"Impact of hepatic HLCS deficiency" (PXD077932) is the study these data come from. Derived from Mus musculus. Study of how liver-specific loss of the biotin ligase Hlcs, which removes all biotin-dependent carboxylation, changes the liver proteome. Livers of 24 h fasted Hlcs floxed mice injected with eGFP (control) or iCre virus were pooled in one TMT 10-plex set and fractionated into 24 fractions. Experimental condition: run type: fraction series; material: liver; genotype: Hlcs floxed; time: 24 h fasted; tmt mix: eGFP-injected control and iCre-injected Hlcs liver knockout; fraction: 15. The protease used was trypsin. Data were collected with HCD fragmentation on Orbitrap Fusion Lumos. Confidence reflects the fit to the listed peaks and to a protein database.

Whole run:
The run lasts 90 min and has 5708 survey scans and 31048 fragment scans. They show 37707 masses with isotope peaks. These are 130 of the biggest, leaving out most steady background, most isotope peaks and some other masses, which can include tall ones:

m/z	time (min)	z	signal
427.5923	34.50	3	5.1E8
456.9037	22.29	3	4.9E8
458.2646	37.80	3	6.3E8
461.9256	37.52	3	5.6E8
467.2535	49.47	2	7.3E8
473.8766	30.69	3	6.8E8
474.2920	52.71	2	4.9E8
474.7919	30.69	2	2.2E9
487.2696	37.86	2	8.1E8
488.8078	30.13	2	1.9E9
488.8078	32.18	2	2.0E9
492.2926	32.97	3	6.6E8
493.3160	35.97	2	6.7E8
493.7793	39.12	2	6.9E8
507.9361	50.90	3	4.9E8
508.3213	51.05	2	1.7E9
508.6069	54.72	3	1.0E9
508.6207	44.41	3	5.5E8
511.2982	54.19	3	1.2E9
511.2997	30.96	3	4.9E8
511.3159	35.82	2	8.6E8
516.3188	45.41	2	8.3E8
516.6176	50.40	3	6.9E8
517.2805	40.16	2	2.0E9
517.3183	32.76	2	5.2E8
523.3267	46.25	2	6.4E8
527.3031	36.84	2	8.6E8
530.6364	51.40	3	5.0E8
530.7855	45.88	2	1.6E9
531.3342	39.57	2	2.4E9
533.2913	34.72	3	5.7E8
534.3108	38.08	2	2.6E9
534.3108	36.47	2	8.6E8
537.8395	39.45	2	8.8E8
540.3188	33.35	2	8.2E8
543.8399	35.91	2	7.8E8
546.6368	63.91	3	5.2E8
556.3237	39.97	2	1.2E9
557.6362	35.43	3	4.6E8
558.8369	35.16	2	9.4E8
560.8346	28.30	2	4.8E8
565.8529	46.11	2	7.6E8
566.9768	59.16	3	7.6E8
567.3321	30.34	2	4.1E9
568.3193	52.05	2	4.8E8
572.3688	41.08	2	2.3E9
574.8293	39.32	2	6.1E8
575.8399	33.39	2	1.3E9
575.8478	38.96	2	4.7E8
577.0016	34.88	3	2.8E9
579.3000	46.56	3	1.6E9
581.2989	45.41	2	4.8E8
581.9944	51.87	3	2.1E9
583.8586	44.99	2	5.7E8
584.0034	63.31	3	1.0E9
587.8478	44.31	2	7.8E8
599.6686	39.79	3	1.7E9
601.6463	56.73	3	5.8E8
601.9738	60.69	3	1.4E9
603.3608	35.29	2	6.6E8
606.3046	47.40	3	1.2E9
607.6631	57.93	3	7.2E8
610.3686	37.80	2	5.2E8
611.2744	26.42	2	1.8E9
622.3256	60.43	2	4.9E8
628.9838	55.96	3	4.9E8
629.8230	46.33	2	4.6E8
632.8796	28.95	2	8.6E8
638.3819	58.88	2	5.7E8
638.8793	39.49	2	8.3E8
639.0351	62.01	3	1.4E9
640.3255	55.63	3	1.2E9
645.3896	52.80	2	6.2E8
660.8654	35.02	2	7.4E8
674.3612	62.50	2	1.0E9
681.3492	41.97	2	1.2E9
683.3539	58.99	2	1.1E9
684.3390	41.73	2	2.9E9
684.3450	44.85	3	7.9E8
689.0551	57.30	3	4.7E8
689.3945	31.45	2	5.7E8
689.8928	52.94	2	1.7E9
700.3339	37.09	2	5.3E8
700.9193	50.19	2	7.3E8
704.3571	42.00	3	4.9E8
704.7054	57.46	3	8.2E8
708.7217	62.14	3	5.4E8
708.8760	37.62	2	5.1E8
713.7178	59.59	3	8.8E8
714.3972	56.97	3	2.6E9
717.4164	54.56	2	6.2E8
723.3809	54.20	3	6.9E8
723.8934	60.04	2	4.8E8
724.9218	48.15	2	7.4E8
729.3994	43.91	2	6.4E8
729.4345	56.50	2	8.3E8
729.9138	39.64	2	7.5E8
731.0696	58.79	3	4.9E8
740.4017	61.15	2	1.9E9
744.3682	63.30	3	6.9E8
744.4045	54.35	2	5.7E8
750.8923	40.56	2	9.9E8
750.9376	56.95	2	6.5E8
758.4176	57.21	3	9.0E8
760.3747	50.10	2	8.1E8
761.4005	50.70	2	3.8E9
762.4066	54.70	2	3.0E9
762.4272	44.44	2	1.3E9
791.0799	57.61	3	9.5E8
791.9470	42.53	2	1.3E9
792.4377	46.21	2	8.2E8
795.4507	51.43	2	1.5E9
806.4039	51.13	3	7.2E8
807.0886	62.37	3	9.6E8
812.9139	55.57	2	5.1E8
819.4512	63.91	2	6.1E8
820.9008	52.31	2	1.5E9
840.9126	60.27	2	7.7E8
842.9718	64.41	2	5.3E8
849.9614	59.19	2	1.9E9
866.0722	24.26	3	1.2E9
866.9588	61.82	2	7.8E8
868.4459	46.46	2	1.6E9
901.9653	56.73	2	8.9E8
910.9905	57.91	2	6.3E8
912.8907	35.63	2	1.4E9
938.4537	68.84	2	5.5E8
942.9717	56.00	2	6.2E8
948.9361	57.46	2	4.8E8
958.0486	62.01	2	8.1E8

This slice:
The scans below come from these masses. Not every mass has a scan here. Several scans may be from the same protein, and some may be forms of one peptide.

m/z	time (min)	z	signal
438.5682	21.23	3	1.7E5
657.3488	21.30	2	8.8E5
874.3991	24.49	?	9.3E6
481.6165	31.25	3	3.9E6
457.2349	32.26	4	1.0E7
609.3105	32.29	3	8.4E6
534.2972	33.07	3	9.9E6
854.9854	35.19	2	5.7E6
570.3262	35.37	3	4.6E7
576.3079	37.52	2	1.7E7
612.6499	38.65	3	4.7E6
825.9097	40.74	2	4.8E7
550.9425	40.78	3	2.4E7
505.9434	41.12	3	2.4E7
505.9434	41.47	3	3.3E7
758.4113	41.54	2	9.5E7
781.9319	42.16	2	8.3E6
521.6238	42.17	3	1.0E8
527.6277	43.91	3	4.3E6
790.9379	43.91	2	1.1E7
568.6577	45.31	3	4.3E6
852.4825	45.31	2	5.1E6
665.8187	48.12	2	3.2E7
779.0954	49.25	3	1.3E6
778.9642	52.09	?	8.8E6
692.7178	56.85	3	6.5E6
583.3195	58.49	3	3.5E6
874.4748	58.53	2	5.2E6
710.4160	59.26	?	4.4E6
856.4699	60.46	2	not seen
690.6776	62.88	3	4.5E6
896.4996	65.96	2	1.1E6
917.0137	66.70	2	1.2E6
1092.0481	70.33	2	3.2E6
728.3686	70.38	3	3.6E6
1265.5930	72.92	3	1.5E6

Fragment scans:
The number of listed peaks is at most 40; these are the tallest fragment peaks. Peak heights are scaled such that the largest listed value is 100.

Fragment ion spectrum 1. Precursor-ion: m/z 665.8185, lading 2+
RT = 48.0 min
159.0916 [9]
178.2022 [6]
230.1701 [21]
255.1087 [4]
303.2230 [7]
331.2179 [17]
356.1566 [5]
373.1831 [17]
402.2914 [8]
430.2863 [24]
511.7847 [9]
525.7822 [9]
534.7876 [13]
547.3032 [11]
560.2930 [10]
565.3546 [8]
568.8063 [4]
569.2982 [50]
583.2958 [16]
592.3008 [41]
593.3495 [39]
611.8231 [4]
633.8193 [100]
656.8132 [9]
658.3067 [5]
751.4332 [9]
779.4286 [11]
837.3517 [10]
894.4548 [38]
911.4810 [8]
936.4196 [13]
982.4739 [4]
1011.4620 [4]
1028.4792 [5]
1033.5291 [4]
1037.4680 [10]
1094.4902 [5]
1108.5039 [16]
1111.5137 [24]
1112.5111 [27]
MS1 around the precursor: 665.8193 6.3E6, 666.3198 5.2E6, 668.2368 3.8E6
Likeliest peptide: [+229.1629]-TVYWDRDM[+15.9949]
Confidence: confident
Not ruled out: n/a
Marked peaks:
633.8193  precursor-CH4SO²⁺
593.3495  b3
894.4548  b5
430.2863  b2
230.1701  whole tag
331.2179  b1
373.1831  y3-CH4SO
583.2958  b7²⁺
936.4196  y7-CH4SO
779.4286  b4
837.3517  y6-CH4SO
656.8132  precursor-H2O²⁺
751.4332  a4
525.7822  b6²⁺
159.0916  Imm-W
565.3546  a3
402.2914  a2
303.2230  a1
1033.5291  b6-NH3

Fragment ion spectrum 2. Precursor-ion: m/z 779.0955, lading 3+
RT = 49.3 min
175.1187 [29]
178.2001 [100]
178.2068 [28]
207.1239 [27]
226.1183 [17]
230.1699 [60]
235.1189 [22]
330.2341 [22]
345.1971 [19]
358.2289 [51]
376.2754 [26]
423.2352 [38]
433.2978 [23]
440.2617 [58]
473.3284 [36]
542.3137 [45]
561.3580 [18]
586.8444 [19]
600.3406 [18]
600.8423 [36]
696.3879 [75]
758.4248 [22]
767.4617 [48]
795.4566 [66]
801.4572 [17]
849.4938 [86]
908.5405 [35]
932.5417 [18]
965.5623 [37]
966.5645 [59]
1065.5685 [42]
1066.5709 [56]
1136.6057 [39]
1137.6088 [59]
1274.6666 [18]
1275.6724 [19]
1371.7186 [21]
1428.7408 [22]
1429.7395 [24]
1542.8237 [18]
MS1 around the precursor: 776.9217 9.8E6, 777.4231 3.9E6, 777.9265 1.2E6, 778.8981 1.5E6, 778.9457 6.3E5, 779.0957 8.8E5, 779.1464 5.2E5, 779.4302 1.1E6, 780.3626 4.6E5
Likeliest peptide: [+229.1629]-GAPSPGVLGPHASEPQLAPPAR
Confidence: confident
Not ruled out: n/a
Marked peaks:
849.4938  y8
696.3879  b6
795.4566  b7
230.1699  whole tag
440.2617  y4
1066.5709  y10 13C
358.2289  b2
767.4617  a7
542.3137  b4
1065.5685  y10
1136.6057  y11
423.2352  y4-NH3
965.5623  b9
908.5405  b8
175.1187  y1
207.1239  int. PH-CO
330.2341  a2
235.1189  int. PH
600.3406  b11²⁺
226.1183  int. PQ

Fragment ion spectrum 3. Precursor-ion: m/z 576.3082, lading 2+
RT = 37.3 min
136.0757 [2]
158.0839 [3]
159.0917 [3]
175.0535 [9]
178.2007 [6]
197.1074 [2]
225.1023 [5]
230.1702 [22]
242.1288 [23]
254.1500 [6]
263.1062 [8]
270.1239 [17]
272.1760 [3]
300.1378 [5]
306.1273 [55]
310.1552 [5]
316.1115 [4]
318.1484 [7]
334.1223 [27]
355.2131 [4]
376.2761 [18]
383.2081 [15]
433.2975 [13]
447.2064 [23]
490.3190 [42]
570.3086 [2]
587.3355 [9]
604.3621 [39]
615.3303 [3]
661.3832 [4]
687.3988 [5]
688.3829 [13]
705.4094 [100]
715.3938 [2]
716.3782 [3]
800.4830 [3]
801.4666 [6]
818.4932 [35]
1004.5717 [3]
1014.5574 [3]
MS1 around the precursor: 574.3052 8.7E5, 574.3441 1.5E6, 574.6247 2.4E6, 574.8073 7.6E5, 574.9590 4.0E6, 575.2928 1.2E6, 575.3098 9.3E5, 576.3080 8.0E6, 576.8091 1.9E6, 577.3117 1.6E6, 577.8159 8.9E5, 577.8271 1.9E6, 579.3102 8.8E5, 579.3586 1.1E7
Likeliest peptide: M[+15.9949]WITNGGK[+229.1629]
Confidence: confident
Not ruled out: n/a
Marked peaks:
705.4094  y5
306.1273  a2
490.3190  y3
604.3621  y4
818.4932  y6
334.1223  b2
447.2064  b3
230.1702  whole tag
376.2761  y1
270.1239  b2-CH4SO
383.2081  b3-CH4SO
433.2975  y2
688.3829  y5-NH3
587.3355  y4-NH3
801.4666  y6-NH3
687.3988  y5-H2O
316.1115  b2-H2O
159.0917  Imm-W
800.4830  y6-H2O
1004.5717  y7

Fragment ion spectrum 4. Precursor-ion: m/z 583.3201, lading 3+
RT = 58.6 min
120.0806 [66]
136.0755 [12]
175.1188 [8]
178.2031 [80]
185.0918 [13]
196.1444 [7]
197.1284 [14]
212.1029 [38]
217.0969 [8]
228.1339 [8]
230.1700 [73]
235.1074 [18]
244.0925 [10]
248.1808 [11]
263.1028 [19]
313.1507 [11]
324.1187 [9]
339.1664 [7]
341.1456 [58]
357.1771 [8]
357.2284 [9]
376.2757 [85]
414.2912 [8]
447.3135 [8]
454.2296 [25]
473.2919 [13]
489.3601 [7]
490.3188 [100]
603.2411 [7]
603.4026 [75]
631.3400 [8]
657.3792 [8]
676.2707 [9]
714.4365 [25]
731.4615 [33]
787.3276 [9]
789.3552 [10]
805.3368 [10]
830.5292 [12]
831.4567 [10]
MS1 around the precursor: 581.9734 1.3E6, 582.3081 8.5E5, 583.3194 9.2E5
Likeliest peptide: FDTTPNELVQLNK[+229.1629]
Confidence: confident
Not ruled out: n/a
Marked peaks:
490.3188  y2
376.2757  y1
603.4026  y3
230.1700  whole tag
120.0806  Imm-F
341.1456  int. PNE
212.1029  int. PN
731.4615  y4
454.2296  int. PNEL
714.4365  y4-NH3
263.1028  b2
235.1074  a2
473.2919  y2-NH3
830.5292  y5
313.1507  int. TPN
805.3368  b7
244.0925  int. NE
787.3276  b7-H2O
357.1771  int. NEL
228.1339  int. VQ
339.1664  int. NEL-H2O

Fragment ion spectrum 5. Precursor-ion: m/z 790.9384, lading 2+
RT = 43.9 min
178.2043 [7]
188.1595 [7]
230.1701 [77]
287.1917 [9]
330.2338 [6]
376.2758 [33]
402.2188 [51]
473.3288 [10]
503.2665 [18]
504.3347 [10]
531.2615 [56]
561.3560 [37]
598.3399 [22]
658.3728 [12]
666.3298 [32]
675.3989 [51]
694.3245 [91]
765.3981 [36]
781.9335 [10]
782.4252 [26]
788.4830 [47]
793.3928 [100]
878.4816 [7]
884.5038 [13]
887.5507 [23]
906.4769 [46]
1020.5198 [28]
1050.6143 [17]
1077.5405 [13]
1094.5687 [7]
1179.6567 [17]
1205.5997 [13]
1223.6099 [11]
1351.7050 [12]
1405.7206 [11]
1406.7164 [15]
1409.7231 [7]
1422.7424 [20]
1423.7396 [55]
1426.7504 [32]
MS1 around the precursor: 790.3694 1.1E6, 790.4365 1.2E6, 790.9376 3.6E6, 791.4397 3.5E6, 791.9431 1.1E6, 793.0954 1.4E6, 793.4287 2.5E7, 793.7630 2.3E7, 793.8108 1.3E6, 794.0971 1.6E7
Likeliest peptide: [+229.1629]-GDEYVINGQK[+229.1629]
Confidence: confident
Not ruled out: n/a
Marked peaks:
793.3928  b5
694.3245  b4
230.1701  whole tag
531.2615  b3
675.3989  y4
402.2188  b2
788.4830  y5
906.4769  b6
561.3560  y3
765.3981  a5
376.2758  y1
666.3298  a4
1020.5198  b7
782.4252  precursor-NH3²⁺
887.5507  y6
503.2665  a3
1050.6143  y7
1179.6567  y8
1205.5997  b9
1077.5405  b8
658.3728  y4-NH3
504.3347  y2
781.9335  precursor-H2O²⁺
287.1917  b1
878.4816  a6

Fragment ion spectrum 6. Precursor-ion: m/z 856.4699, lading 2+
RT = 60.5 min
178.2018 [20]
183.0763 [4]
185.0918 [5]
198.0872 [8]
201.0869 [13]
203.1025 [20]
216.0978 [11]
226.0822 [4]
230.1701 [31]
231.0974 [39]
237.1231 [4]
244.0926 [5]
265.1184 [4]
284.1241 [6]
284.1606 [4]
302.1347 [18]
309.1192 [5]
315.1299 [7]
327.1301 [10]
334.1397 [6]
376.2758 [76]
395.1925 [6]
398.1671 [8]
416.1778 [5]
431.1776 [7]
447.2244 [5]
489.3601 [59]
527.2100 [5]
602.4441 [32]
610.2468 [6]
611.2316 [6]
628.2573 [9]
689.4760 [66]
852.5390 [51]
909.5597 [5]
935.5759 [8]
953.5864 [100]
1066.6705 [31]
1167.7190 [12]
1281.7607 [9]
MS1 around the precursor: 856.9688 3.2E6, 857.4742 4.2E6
Likeliest peptide: TEAENTITYSLLK[+229.1629]
Confidence: confident
Not ruled out: n/a
Marked peaks:
953.5864  y6
376.2758  y1
689.4760  y4
489.3601  y2
852.5390  y5
231.0974  b2
602.4441  y3
230.1701  whole tag
1066.6705  y7
203.1025  a2
302.1347  b3
201.0869  int. EA
1167.7190  y8
216.0978  int. NT
628.2573  b6-H2O
1281.7607  y9
198.0872  int. NT-H2O
935.5759  y6-H2O
315.1299  int. AEN
431.1776  b4
284.1241  b3-H2O
244.0926  int. EN
416.1778  int. AENT
527.2100  b5-H2O
237.1231  int. TY-CO
226.0822  int. EN-H2O
265.1184  int. TY
183.0763  int. EA-H2O

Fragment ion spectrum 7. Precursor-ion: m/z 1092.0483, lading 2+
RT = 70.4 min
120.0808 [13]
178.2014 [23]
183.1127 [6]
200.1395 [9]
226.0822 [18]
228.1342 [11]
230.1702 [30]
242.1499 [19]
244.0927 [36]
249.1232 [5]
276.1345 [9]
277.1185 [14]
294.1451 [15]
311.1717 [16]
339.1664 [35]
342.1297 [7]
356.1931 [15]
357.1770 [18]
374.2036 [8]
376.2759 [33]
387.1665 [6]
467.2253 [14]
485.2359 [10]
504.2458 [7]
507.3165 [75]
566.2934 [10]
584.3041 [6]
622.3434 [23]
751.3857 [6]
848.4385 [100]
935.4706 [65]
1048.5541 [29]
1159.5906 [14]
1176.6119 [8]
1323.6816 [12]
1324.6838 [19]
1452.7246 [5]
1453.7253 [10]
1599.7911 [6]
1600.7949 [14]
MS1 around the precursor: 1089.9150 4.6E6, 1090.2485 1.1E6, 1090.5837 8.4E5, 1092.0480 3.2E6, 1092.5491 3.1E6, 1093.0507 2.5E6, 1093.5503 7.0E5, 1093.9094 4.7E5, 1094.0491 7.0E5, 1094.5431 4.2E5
Likeliest peptide: ENLQVFEFQLSPEDMK[+229.1629]
Confidence: confident
Not ruled out: n/a
Marked peaks:
848.4385  y5
507.3165  y2
935.4706  y6
244.0927  b2
339.1664  b3-H2O
376.2759  y1
230.1702  whole tag
1048.5541  y7
622.3434  y3
242.1499  int. LQ
226.0822  b2-H2O
357.1770  b3
356.1931  int. NLQ
277.1185  int. FE
1159.5906  y8-NH3
467.2253  b4-H2O
120.0808  Imm-F
1323.6816  y9
228.1342  int. NL
485.2359  b4
566.2934  b5-H2O
276.1345  int. FQ
200.1395  int. NL-CO
1176.6119  y8
504.2458  int. QVFE
342.1297  int. PED
1599.7911  y11
584.3041  b5
751.3857  y4
249.1232  int. FE-CO
1452.7246  y10

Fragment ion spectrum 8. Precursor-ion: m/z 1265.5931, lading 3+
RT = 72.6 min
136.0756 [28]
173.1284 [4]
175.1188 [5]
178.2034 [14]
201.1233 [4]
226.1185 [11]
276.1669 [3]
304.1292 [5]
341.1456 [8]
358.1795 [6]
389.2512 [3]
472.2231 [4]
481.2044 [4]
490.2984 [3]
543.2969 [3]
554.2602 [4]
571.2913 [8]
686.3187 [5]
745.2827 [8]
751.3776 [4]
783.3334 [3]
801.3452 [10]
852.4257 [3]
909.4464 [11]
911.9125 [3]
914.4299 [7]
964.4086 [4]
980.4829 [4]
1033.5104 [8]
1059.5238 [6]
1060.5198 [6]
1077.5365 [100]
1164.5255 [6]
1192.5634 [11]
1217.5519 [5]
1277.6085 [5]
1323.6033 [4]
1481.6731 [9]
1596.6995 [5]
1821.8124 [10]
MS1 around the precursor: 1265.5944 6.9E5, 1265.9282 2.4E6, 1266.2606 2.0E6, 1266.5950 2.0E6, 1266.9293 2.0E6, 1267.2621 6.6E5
Likeliest peptide: SLYPLM[+15.9949]NVDDLYGTLYVPQDGTMDPAGTC[+57.0215]TTLTR
Confidence: fairly confident
Not ruled out: n/a
Marked peaks:
1077.5365  y10
136.0756  Imm-Y
1192.5634  y11
226.1185  int. PQ
909.4464  y8
1821.8124  y17
1481.6731  y14
341.1456  int. PQD
571.2913  int. PLM[+15.9949]NV
1060.5198  y10-H2O 13C
358.1795  int. PLM[+15.9949]
1164.5255  b10
1059.5238  y10-H2O
686.3187  int. PLM[+15.9949]NVD
1596.6995  y15
175.1188  y1
1277.6085  b11
472.2231  int. PLM[+15.9949]N
751.3776  y6
173.1284  a2
1323.6033  y12
201.1233  b2
980.4829  y9
852.4257  y7
276.1669  y2
389.2512  y3
490.2984  y4

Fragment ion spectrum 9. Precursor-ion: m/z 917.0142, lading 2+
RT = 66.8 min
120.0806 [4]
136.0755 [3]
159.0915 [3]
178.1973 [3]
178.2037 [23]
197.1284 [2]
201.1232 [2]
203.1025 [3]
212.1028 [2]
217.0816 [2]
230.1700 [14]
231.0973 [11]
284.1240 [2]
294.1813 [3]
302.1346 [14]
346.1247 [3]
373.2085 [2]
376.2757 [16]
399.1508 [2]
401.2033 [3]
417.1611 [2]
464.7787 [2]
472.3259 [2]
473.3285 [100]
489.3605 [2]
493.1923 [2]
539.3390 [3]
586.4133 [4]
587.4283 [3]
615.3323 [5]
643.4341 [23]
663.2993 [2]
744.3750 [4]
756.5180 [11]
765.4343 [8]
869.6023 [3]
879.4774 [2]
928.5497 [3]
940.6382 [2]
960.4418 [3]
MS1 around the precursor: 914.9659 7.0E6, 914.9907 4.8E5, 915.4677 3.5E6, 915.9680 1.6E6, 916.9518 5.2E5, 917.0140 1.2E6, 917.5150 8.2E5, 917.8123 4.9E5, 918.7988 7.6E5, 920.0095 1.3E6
Likeliest peptide: TEAVFSEEALIGIPK[+229.1629]
Confidence: confident
Not ruled out: n/a
Marked peaks:
473.3285  y2
643.4341  y4
376.2757  y1
302.1346  b3
230.1700  whole tag
231.0973  b2
756.5180  y5
120.0806  Imm-F
586.4133  y3
203.1025  a2
869.6023  y6
401.2033  b4
346.1247  int. SEE
373.2085  a4
417.1611  int. SEEA
940.6382  y7
217.0816  int. SE
493.1923  int. FSEE
284.1240  b3-H2O

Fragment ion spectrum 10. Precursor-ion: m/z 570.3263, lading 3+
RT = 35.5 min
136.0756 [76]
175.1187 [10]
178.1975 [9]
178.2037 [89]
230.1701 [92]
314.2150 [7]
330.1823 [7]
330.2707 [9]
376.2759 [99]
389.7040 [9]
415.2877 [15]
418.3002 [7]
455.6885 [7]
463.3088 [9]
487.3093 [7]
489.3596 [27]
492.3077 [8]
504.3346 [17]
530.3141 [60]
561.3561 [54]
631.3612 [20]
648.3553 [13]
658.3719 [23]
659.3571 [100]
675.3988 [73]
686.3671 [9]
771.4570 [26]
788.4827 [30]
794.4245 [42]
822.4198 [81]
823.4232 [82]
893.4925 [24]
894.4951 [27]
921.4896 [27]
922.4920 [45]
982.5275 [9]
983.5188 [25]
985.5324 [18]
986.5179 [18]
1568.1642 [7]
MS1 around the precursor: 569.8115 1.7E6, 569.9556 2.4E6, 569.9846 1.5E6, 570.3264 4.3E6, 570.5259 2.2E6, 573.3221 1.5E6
Against scan 5, the neutral mass is about 128.09 Da heavier. The peaks in common include scan 5's y1, y2, y3, y4 and y5. Moved by the same mass: scan 5's b1 to 415.2877 (b2 here), b2 to 530.3141 (b3 here), b3 to 659.3571 (b4 here), b4 to 822.4198 (b5 here), b5 to 921.4896 (b6 here).
Likeliest peptide: K[+229.1629]GDEYVINGQK[+229.1629]
Confidence: fairly confident
Not ruled out: [+229.1629]-KGDEYVINGQK[+229.1629], doubtful
Too few site-determining ions to place the modification firmly.
Marked peaks, taking the likeliest candidate:
659.3571  b4
376.2759  y1
230.1701  whole tag
823.4232  b5 13C
822.4198  b5
136.0756  Imm-Y
675.3988  y4
530.3141  b3
561.3561  y3
794.4245  a5
788.4827  y5
921.4896  b6
894.4951  a6 13C
771.4570  y5-NH3
893.4925  a6
658.3719  y4-NH3
631.3612  a4
504.3346  y2
415.2877  b2
330.2707  a1
487.3093  y2-NH3
330.1823  b4²⁺

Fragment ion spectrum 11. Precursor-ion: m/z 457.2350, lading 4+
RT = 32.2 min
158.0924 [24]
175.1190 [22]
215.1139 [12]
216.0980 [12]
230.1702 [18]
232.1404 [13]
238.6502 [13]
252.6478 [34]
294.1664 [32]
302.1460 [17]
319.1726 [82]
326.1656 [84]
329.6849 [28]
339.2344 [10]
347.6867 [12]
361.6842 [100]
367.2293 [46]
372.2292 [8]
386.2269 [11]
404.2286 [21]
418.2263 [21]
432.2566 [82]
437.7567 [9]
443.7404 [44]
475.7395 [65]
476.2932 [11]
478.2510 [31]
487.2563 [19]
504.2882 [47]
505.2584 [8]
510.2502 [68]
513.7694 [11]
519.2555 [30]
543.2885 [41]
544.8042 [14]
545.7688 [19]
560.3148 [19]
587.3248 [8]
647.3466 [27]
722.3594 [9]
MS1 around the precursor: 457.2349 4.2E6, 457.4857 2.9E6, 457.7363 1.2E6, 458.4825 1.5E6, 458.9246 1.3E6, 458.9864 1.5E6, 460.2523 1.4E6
Likeliest peptide: [+229.1629]-HHM[+15.9949]ALDSAASQLSGR
Confidence: confident
Not ruled out: n/a
Marked peaks:
361.6842  b4²⁺
326.1656  b3²⁺
319.1726  y3
432.2566  y4
510.2502  b7-H2O²⁺
475.7395  b6²⁺
504.2882  b2
367.2293  b1
543.2885  y5-NH3
252.6478  b2²⁺
519.2555  b7²⁺
647.3466  y6
158.0924  y1-NH3
175.1190  y1
418.2263  b5²⁺
560.3148  y5
545.7688  b8-H2O²⁺
230.1702  whole tag
302.1460  y3-NH3
232.1404  y2
216.0980  int. SQ
215.1139  y2-NH3
476.2932  a2
339.2344  a1
722.3594  b4
587.3248  b3-CH4SO

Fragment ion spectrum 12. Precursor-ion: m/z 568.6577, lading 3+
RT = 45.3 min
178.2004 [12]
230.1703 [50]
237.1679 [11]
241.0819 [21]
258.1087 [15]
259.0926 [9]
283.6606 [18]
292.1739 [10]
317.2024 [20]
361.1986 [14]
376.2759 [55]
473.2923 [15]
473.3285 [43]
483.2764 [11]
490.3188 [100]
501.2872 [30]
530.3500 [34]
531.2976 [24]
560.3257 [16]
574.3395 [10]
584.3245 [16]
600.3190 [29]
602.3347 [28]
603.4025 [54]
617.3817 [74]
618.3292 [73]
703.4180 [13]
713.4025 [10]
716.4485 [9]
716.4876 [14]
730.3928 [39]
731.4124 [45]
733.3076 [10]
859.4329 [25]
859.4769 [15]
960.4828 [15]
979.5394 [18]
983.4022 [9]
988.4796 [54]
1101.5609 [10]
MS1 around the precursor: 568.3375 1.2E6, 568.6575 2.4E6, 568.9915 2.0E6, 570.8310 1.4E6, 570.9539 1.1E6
Likeliest peptide: [+229.1629]-ATESLQEVSGPK[+229.1629]
Confidence: confident
Not ruled out: n/a
Marked peaks:
617.3817  y4
618.3292  b4
376.2759  y1
230.1703  whole tag
731.4124  b5
473.3285  y2
530.3500  y3
600.3190  b4-H2O
531.2976  b3
859.4769  b6
703.4180  a5
237.1679  y2²⁺
713.4025  b5-H2O
716.4485  y5

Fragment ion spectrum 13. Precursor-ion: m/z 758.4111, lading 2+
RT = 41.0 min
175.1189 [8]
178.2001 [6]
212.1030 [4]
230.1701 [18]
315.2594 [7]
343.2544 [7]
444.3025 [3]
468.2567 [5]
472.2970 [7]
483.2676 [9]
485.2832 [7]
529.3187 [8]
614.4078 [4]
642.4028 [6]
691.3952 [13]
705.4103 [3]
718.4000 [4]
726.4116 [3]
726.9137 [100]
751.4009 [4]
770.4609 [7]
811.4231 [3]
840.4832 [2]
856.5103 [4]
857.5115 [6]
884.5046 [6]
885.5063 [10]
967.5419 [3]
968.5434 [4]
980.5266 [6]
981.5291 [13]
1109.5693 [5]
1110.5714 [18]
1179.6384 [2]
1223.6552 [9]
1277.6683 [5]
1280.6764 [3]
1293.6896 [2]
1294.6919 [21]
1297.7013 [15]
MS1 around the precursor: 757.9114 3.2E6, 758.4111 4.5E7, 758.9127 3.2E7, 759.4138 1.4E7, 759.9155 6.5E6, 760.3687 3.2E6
Likeliest peptide: [+229.1629]-IEGIQNM[+15.9949]PNVR
Confidence: confident
Not ruled out: n/a
Marked peaks:
230.1701  whole tag
175.1189  y1
529.3187  b3
343.2544  b1
472.2970  b2
315.2594  a1
770.4609  b5
485.2832  y4
642.4028  b4
980.5266  y9-CH4SO
884.5046  b6
1109.5693  y10-CH4SO
468.2567  y4-NH3
614.4078  a4
856.5103  a6
726.4116  precursor-CH4SO²⁺
967.5419  b7-CH4SO
444.3025  a2

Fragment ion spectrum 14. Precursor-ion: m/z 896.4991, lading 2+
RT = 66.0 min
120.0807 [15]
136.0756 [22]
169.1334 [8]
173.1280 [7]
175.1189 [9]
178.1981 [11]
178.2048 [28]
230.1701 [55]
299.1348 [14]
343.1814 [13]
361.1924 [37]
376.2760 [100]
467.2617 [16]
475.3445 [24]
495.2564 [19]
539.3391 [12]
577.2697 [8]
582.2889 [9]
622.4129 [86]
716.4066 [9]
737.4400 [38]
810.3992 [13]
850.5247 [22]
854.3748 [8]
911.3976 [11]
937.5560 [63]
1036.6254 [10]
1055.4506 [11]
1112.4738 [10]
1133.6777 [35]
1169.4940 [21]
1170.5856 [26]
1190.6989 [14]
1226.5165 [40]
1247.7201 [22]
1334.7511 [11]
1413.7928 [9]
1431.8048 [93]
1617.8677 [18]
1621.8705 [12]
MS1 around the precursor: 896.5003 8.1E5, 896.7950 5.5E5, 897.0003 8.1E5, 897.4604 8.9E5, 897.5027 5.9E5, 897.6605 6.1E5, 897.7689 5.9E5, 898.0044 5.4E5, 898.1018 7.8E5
Likeliest peptide: unidentified

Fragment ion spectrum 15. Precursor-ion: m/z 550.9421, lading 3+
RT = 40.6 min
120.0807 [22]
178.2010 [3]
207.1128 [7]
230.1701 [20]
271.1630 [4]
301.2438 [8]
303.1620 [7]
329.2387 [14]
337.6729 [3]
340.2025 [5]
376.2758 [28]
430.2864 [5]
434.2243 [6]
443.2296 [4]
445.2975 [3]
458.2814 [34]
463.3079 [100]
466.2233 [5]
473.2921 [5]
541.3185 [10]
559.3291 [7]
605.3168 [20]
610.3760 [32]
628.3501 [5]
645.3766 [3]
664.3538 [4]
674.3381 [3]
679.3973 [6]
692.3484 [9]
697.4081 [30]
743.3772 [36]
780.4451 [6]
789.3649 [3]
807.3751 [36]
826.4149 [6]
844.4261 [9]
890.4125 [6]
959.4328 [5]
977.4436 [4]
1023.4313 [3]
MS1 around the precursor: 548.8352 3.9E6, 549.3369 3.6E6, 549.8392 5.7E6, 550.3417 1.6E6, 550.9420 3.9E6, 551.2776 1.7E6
Likeliest peptide: [+229.1629]-VEM[+15.9949]SDM[+15.9949]SFSK[+229.1629]
Confidence: confident
Not ruled out: n/a
Marked peaks:
463.3079  y2
743.3772  b5-CH4SO
807.3751  b5
458.2814  b2
610.3760  y3
697.4081  y4
376.2758  y1
120.0807  Imm-F
605.3168  b3
230.1701  whole tag
329.2387  b1
541.3185  b3-CH4SO
692.3484  b4
301.2438  a1
890.4125  b6-CH4SO
780.4451  y5-CH4SO
679.3973  y4-H2O
628.3501  b4-CH4SO
430.2864  a2
340.2025  y4-H2O²⁺
664.3538  a4
977.4436  b7-CH4SO
1023.4313  b7-H2O
789.3649  b5-H2O
445.2975  y2-H2O
674.3381  b4-H2O

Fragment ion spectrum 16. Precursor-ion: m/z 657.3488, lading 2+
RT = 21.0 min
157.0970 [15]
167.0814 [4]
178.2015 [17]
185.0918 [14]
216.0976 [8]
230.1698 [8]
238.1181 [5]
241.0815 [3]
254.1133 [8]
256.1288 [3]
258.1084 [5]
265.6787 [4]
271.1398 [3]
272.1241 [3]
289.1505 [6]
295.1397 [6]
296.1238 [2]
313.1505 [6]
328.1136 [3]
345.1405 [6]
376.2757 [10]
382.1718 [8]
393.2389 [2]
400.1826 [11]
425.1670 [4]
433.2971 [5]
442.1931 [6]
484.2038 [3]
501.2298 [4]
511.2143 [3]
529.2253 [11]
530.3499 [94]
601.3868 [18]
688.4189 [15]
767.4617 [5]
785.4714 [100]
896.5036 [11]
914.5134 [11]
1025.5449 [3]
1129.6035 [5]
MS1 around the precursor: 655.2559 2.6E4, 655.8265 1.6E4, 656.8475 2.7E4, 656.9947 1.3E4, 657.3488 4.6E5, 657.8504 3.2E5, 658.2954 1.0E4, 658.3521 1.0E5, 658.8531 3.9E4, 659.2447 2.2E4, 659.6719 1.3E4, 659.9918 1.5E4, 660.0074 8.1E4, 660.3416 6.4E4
Likeliest peptide: SPSQEPSAPGK[+229.1629]
Confidence: confident
Not ruled out: n/a
Marked peaks:
785.4714  y6
530.3499  y3
601.3868  y4
157.0970  a2
688.4189  y5
185.0918  b2
529.2253  b5
914.5134  y7
896.5036  y7-H2O
400.1826  b4
376.2757  y1
216.0976  int. SQ
382.1718  b4-H2O
230.1698  whole tag
254.1133  b3-H2O
313.1505  int. PSQ
345.1405  int. SQE
442.1931  int. PSQE
295.1397  int. PSQ-H2O
1129.6035  y9
258.1084  int. QE
433.2971  y2
238.1181  int. PSA-H2O
767.4617  y6-H2O
501.2298  a5
167.0814  b2-H2O
511.2143  b5-H2O
256.1288  int. PSA
272.1241  b3
1025.5449  y8-NH3
393.2389  y6²⁺

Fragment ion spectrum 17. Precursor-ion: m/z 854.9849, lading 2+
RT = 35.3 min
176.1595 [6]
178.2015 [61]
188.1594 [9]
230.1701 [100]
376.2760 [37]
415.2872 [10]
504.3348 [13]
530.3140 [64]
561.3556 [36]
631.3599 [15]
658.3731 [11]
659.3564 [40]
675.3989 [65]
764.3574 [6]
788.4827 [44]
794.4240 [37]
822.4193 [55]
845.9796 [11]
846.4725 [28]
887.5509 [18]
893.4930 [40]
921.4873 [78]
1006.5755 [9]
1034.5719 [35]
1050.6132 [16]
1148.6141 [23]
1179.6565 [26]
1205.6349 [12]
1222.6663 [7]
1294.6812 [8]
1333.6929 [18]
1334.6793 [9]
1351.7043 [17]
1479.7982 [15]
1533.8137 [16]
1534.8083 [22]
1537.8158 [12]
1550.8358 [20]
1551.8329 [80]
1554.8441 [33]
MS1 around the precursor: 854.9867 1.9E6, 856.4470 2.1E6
Same neutral mass as scan 10, at another charge and at about the same time. The peaks in common include scan 10's b4, b5, b6, y1, y2, y3, y4 and y5.
Likeliest peptide: K[+229.1629]GDEYVINGQK[+229.1629]
Confidence: tentative
Not ruled out: [+229.1629]-KGDEYVINGQK[+229.1629], tentative
Too few site-determining ions to place the modification firmly.
Marked peaks, taking the likeliest candidate:
230.1701  whole tag
921.4873  b6
675.3989  y4
530.3140  b3
822.4193  b5
788.4827  y5
893.4930  a6
659.3564  b4
794.4240  a5
376.2760  y1
561.3556  y3
1034.5719  b7
846.4725  precursor-NH3²⁺
1179.6565  y8
1148.6141  b8
887.5509  y6
1333.6929  b10
1351.7043  y10
1050.6132  y7
631.3599  a4
504.3348  y2
1205.6349  b9
658.3731  y4-NH3
845.9796  precursor-H2O²⁺
415.2872  b2
1006.5755  a7
1334.6793  y10-NH3
1294.6812  y9

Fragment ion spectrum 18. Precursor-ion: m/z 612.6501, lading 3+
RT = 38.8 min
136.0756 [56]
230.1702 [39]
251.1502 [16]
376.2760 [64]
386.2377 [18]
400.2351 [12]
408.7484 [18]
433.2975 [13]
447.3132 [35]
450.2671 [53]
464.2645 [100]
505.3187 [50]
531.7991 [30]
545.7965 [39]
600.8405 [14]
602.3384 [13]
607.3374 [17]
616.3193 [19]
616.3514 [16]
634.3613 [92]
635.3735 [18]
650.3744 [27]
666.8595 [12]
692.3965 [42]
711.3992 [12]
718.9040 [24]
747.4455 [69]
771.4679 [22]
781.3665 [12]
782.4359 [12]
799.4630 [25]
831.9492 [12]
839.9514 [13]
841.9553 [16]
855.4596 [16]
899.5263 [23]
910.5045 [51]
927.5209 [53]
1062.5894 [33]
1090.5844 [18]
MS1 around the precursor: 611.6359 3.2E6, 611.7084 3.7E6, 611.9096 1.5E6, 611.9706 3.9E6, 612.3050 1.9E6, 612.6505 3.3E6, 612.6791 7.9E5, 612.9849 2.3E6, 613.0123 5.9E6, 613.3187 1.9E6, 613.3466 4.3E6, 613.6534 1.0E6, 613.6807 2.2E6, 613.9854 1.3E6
Likeliest peptide: HLAPGGTM[+15.9949]VTYGGMAK[+229.1629]
Confidence: fairly confident
Not ruled out: n/a
Marked peaks:
376.2760  y1
136.0756  Imm-Y
692.3965  y5
230.1702  whole tag
447.3132  y2
616.3193  b7-H2O
635.3735  y4
251.1502  b2
855.4596  y6
781.3665  b8

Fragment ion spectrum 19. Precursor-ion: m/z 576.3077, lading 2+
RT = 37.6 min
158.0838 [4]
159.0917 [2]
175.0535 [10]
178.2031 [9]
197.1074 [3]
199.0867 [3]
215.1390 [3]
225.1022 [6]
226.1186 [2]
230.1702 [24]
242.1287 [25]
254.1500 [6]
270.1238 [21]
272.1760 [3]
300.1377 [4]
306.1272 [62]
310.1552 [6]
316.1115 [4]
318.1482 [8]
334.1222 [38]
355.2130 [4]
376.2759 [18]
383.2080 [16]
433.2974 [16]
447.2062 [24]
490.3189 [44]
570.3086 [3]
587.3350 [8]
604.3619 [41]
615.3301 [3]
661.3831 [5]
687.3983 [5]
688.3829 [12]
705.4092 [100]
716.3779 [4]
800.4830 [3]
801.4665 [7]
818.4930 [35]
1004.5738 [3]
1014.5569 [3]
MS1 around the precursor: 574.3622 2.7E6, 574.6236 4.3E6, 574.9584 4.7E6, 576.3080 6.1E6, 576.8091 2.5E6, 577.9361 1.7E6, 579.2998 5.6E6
Same precursor as scan 3 and at about the same time. Shared peaks include that scan's b3, y1, y2, y3, y4, y5, y6 and y7.
Likeliest peptide: M[+15.9949]WITNGGK[+229.1629]
Confidence: confident
Not ruled out: n/a
Marked peaks:
705.4092  y5
306.1272  a2
490.3189  y3
604.3619  y4
334.1222  b2
818.4930  y6
447.2062  b3
230.1702  whole tag
270.1238  b2-CH4SO
376.2759  y1
383.2080  b3-CH4SO
433.2974  y2
688.3829  y5-NH3
587.3350  y4-NH3
801.4665  y6-NH3
687.3983  y5-H2O
316.1115  b2-H2O
215.1390  int. IT
800.4830  y6-H2O
1004.5738  y7
159.0917  Imm-W

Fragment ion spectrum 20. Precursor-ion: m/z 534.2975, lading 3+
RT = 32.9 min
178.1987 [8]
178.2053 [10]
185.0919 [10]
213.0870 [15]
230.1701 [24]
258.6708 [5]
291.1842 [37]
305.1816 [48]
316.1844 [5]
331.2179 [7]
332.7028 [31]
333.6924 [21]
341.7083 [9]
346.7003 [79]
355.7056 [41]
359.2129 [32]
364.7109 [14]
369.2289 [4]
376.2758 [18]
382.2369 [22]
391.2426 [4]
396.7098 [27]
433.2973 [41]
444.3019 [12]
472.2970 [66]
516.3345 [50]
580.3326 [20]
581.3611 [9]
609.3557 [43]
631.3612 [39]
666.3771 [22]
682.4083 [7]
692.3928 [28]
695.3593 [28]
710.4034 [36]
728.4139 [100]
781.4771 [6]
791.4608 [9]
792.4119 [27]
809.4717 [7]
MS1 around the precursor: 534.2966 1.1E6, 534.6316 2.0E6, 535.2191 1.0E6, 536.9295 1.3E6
Likeliest peptide: [+229.1629]-EIHTVPDM[+15.9949]GK[+229.1629]
Confidence: confident
Not ruled out: n/a
Marked peaks:
728.4139  y5-CH4SO
346.7003  b4-H2O²⁺
472.2970  b2
516.3345  y3-CH4SO
305.1816  b3²⁺
609.3557  b3
355.7056  b4²⁺
433.2973  y2
631.3612  y4-CH4SO
710.4034  b4
359.2129  b1
695.3593  y4
692.3928  b4-H2O
396.7098  y5²⁺
792.4119  y5
230.1701  whole tag
580.3326  y3
376.2758  y1
213.0870  int. PD
364.7109  y5-CH4SO²⁺
444.3019  a2
185.0919  int. PD-CO
581.3611  a3
791.4608  b5-H2O
809.4717  b5
682.4083  a4
331.2179  a1
781.4771  a5

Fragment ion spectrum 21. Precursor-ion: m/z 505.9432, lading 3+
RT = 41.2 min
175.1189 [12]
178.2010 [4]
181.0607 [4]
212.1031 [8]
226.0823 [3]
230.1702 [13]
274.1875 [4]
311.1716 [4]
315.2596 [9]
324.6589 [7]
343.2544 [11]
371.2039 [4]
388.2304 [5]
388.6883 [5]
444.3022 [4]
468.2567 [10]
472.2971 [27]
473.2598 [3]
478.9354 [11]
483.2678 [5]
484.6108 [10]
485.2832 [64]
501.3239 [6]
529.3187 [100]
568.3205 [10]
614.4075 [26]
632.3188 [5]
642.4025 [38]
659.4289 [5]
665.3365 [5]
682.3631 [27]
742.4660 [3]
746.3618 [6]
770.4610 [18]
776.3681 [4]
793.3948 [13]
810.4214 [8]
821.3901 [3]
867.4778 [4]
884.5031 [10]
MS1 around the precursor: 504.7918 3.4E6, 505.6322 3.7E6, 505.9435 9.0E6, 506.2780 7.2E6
The same neutral mass as scan 13, at another charge and at about the same time. The peaks in common include that scan's b1, b2, b3, b4, b5, b6, y1 and y4.
Likeliest peptide: [+229.1629]-IEGIQNM[+15.9949]PNVR
Confidence: confident
Not ruled out: n/a
Marked peaks:
529.3187  b3
485.2832  y4
642.4025  b4
472.2971  b2
682.3631  y6-CH4SO
614.4075  a4
770.4610  b5
230.1702  whole tag
175.1189  y1
343.2544  b1
468.2567  y4-NH3
884.5031  b6
484.6108  precursor-CH4SO³⁺
568.3205  y5-CH4SO
315.2596  a1
212.1031  int. PN
810.4214  y7-CH4SO
746.3618  y6
501.3239  a3
388.2304  y3
632.3188  y5
371.2039  y3-NH3
444.3022  a2
274.1875  y2
867.4778  b6-NH3
311.1716  int. PNV
742.4660  a5

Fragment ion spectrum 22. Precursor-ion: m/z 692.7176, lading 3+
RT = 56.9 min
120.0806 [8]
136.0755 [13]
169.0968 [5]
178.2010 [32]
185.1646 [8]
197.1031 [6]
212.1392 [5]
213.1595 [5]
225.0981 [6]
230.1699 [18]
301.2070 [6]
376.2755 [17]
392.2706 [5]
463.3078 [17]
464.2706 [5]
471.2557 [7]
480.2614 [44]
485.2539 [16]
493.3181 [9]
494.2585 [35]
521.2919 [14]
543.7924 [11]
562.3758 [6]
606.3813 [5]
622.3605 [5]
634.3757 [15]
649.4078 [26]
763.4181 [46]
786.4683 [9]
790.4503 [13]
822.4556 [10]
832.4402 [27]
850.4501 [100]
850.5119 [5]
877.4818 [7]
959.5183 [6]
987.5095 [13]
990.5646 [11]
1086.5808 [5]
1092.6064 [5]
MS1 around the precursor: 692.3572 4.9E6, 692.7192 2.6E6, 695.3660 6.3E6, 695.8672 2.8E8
Likeliest peptide: no peptide assigned

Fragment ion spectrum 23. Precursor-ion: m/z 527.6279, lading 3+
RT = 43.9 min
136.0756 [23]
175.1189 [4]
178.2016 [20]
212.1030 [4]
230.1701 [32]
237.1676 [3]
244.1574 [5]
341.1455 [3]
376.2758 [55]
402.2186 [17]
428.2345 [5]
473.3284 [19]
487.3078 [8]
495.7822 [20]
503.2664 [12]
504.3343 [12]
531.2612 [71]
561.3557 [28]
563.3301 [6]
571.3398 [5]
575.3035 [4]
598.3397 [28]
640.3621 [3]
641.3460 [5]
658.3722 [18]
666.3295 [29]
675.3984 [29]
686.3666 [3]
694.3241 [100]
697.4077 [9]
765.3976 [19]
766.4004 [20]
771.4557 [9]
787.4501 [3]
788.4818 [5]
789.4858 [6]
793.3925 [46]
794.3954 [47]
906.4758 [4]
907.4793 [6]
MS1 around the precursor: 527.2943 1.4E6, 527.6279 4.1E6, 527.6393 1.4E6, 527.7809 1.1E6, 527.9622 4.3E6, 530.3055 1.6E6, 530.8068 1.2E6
Same neutral mass as scan 5, in a different charge state and at about the same time. Shared peaks include that scan's b4, b5, b6, y1, y2, y3, y4 and y5.
Likeliest peptide: [+229.1629]-GDEYVINGQK[+229.1629]
Confidence: confident
Not ruled out: n/a
Marked peaks:
694.3241  b4
531.2612  b3
376.2758  y1
794.3954  b5 13C
793.3925  b5
230.1701  whole tag
666.3295  a4
675.3984  y4
561.3557  y3
136.0756  Imm-Y
765.3976  a5
658.3722  y4-NH3
402.2186  b2
504.3343  y2
503.2664  a3
771.4557  y5-NH3
487.3078  y2-NH3
788.4818  y5
244.1574  y2-NH3²⁺
906.4758  b6

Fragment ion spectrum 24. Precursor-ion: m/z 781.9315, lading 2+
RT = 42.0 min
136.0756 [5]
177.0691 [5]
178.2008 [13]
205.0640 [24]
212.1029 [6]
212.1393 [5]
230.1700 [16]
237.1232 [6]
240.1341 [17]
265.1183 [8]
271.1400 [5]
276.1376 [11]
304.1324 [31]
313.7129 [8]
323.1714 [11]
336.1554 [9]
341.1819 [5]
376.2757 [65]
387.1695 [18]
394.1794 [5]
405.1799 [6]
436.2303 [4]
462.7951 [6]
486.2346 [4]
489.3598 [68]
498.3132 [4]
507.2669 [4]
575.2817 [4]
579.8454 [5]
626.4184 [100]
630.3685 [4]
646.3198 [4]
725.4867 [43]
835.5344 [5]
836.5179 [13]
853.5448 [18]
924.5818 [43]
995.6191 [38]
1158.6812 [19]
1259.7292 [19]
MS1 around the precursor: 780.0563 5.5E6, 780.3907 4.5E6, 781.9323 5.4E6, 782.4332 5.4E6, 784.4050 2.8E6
Likeliest peptide: M[+15.9949]GVTYAAQVHLK[+229.1629]
Confidence: confident
Not ruled out: n/a
Marked peaks:
626.4184  y3
489.3598  y2
376.2757  y1
924.5818  y6
725.4867  y4
995.6191  y7
304.1324  b3
205.0640  b2
1158.6812  y8
1259.7292  y9
853.5448  y5
387.1695  b4-H2O
240.1341  b3-CH4SO
230.1700  whole tag
836.5179  y5-NH3
276.1376  a3
336.1554  int. TYA
265.1183  int. TY
237.1232  int. TY-CO
405.1799  b4
462.7951  y6²⁺
341.1819  b4-CH4SO
579.8454  y8²⁺
177.0691  a2
271.1400  int. AAQ
136.0756  Imm-Y
436.2303  int. AQVH
575.2817  b6-CH4SO
498.3132  y7²⁺
646.3198  b7-CH4SO
630.3685  y9²⁺

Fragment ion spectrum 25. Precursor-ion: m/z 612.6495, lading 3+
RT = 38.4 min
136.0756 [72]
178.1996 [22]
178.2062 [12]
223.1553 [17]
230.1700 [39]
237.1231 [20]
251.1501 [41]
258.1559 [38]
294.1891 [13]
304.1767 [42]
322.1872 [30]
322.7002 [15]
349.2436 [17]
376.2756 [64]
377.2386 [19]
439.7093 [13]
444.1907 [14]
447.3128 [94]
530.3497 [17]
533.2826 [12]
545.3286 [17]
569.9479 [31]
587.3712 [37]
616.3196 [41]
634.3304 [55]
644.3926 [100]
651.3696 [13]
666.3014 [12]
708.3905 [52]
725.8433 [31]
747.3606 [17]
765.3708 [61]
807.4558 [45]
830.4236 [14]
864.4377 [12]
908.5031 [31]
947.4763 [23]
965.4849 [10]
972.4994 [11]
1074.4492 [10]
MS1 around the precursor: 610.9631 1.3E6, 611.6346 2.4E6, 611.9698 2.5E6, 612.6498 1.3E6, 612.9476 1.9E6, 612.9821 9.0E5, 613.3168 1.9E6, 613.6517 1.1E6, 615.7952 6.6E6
Same precursor as scan 18 and at about the same time. A modification may sit on another residue here, which would move the fragments between the two sites. Shared peaks include that scan's b2, y1 and y2.
Likeliest peptide: HLAPGGTMVTYGGM[+15.9949]AK[+229.1629]
Confidence: confident
Not ruled out: n/a
Marked peaks:
644.3926  y5-CH4SO
447.3128  y2
136.0756  Imm-Y
376.2756  y1
765.3708  b8
634.3304  b7
708.3905  y5
807.4558  y6-CH4SO
304.1767  b3-H2O
251.1501  b2
616.3196  b7-H2O
230.1700  whole tag
587.3712  y4-CH4SO
908.5031  y7-CH4SO
322.1872  b3
947.4763  b10-H2O
747.3606  b8-H2O
223.1553  a2
530.3497  y3-CH4SO
444.1907  int. PGGTM
651.3696  y4
294.1891  a3
533.2826  b6
864.4377  b9
972.4994  y7
965.4849  b10

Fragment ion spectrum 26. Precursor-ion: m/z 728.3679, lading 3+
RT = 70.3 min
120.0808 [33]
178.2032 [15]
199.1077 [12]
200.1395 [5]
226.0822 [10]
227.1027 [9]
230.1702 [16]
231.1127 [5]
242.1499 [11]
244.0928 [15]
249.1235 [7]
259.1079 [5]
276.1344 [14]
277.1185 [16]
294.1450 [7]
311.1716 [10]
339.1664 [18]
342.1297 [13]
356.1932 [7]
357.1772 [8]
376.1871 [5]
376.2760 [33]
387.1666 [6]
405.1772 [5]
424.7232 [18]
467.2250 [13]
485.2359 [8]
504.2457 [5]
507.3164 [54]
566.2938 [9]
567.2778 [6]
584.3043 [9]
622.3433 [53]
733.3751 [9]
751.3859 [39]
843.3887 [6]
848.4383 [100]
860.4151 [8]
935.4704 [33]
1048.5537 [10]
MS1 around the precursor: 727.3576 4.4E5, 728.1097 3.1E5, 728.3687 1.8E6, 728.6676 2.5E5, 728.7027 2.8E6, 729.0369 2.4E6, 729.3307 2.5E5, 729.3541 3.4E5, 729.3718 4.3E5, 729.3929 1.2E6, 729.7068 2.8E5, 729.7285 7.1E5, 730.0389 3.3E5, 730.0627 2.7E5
Same neutral mass as scan 7, in a different charge state and at about the same time. The peaks in common include that scan's b5, y1, y2, y3, y4, y5, y6 and y7.
Likeliest peptide: ENLQVFEFQLSPEDMK[+229.1629]
Confidence: confident
Not ruled out: n/a
Marked peaks:
848.4383  y5
507.3164  y2
622.3433  y3
751.3859  y4
120.0808  Imm-F
376.2760  y1
935.4704  y6
339.1664  b3-H2O
424.7232  y5²⁺
230.1702  whole tag
277.1185  int. FE
244.0928  b2
276.1344  int. FQ
467.2250  b4-H2O
342.1297  int. PED
199.1077  int. PE-CO
242.1499  int. LQ
1048.5537  y7
226.0822  b2-H2O
566.2938  b5-H2O
227.1027  int. PE
584.3043  b5
733.3751  y4-H2O
860.4151  b7
357.1772  b3
485.2359  b4
249.1235  int. FE-CO
356.1932  int. NLQ
567.2778  b5-NH3
843.3887  b7-NH3
387.1666  int. EFQ-H2O
259.1079  int. FE-H2O
405.1772  int. EFQ
376.1871  int. VFE
504.2457  int. QVFE

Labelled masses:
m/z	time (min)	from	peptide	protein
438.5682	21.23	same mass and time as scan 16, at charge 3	SPSQEPSAPGK[+229.1629]	Eif3b
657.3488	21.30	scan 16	SPSQEPSAPGK[+229.1629]	Eif3b
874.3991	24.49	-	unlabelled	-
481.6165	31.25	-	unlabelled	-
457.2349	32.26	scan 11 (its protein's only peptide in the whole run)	[+229.1629]-HHM[+15.9949]ALDSAASQLSGR	Reep6 (rests on one peptide)
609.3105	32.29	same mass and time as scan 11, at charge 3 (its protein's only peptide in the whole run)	[+229.1629]-HHM[+15.9949]ALDSAASQLSGR	Reep6 (rests on one peptide)
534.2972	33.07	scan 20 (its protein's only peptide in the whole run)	[+229.1629]-EIHTVPDM[+15.9949]GK[+229.1629]	Ptpa (rests on one peptide)
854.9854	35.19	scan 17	K[+229.1629]GDEYVINGQK[+229.1629] (site uncertain)	Acadm
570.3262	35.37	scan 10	K[+229.1629]GDEYVINGQK[+229.1629] (site uncertain)	Acadm
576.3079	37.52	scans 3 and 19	M[+15.9949]WITNGGK[+229.1629]	Acadm
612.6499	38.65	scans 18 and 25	HLAPGGTMVTYGGM[+15.9949]AK[+229.1629]	Mecr
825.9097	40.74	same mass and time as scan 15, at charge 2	[+229.1629]-VEM[+15.9949]SDM[+15.9949]SFSK[+229.1629]	B2m
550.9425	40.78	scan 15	[+229.1629]-VEM[+15.9949]SDM[+15.9949]SFSK[+229.1629]	B2m
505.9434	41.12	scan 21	[+229.1629]-IEGIQNM[+15.9949]PNVR	Sardh
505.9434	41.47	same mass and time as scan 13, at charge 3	[+229.1629]-IEGIQNM[+15.9949]PNVR	Sardh
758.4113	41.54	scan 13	[+229.1629]-IEGIQNM[+15.9949]PNVR	Sardh
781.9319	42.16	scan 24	M[+15.9949]GVTYAAQVHLK[+229.1629]	Sardh
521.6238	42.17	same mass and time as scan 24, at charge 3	M[+15.9949]GVTYAAQVHLK[+229.1629]	Sardh
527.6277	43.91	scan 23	[+229.1629]-GDEYVINGQK[+229.1629]	Acadm
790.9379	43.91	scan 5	[+229.1629]-GDEYVINGQK[+229.1629]	Acadm
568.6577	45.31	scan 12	[+229.1629]-ATESLQEVSGPK[+229.1629]	Oxr1
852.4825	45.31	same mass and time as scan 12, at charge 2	[+229.1629]-ATESLQEVSGPK[+229.1629]	Oxr1
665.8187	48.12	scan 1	[+229.1629]-TVYWDRDM[+15.9949]	B2m
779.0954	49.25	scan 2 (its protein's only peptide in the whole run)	[+229.1629]-GAPSPGVLGPHASEPQLAPPAR	Pak4 (rests on one peptide)
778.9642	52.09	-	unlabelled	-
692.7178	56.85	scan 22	unlabelled	-
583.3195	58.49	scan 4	FDTTPNELVQLNK[+229.1629]	Oxr1
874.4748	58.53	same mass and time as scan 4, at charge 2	FDTTPNELVQLNK[+229.1629]	Oxr1
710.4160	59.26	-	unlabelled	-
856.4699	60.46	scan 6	TEAENTITYSLLK[+229.1629]	Fcgr2
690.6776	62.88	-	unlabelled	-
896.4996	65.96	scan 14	unlabelled	-
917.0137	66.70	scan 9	TEAVFSEEALIGIPK[+229.1629]	Mecr
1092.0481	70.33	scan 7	ENLQVFEFQLSPEDMK[+229.1629]	Akr1c12
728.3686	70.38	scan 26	ENLQVFEFQLSPEDMK[+229.1629]	Akr1c12
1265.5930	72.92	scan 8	SLYPLM[+15.9949]NVDDLYGTLYVPQDGTMDPAGTC[+57.0215]TTLTR	Sardh

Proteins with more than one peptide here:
- Scans 1 and 15: 2 peptides of Beta-2-microglobulin (B2m, P01887). These scans cover residues 69-78 and 112-119 of its 119 residues.
- Scans 3, 5, 10, 17, 19 and 23: 3 peptides of Medium-chain specific acyl-CoA dehydrogenase, mitochondrial (Acadm, P45952). These scans cover residues 179-197 of its 421 residues.
- Scans 4 and 12: 2 peptides of Oxidation resistance protein 1 (Oxr1, Q4KMM3). These scans cover residues 115-127 and 420-431 of its 866 residues.
- Scans 8, 13, 21 and 24: 3 peptides of Sarcosine dehydrogenase, mitochondrial (Sardh, Q99LB7). These scans cover residues 190-223, 302-312 and 894-905 of its 919 residues.
- Scans 9, 18 and 25: 2 peptides of Enoyl-[acyl-carrier-protein] reductase, mitochondrial (Mecr, Q9DCS3). These scans cover residues 140-154 and 275-290 of its 373 residues.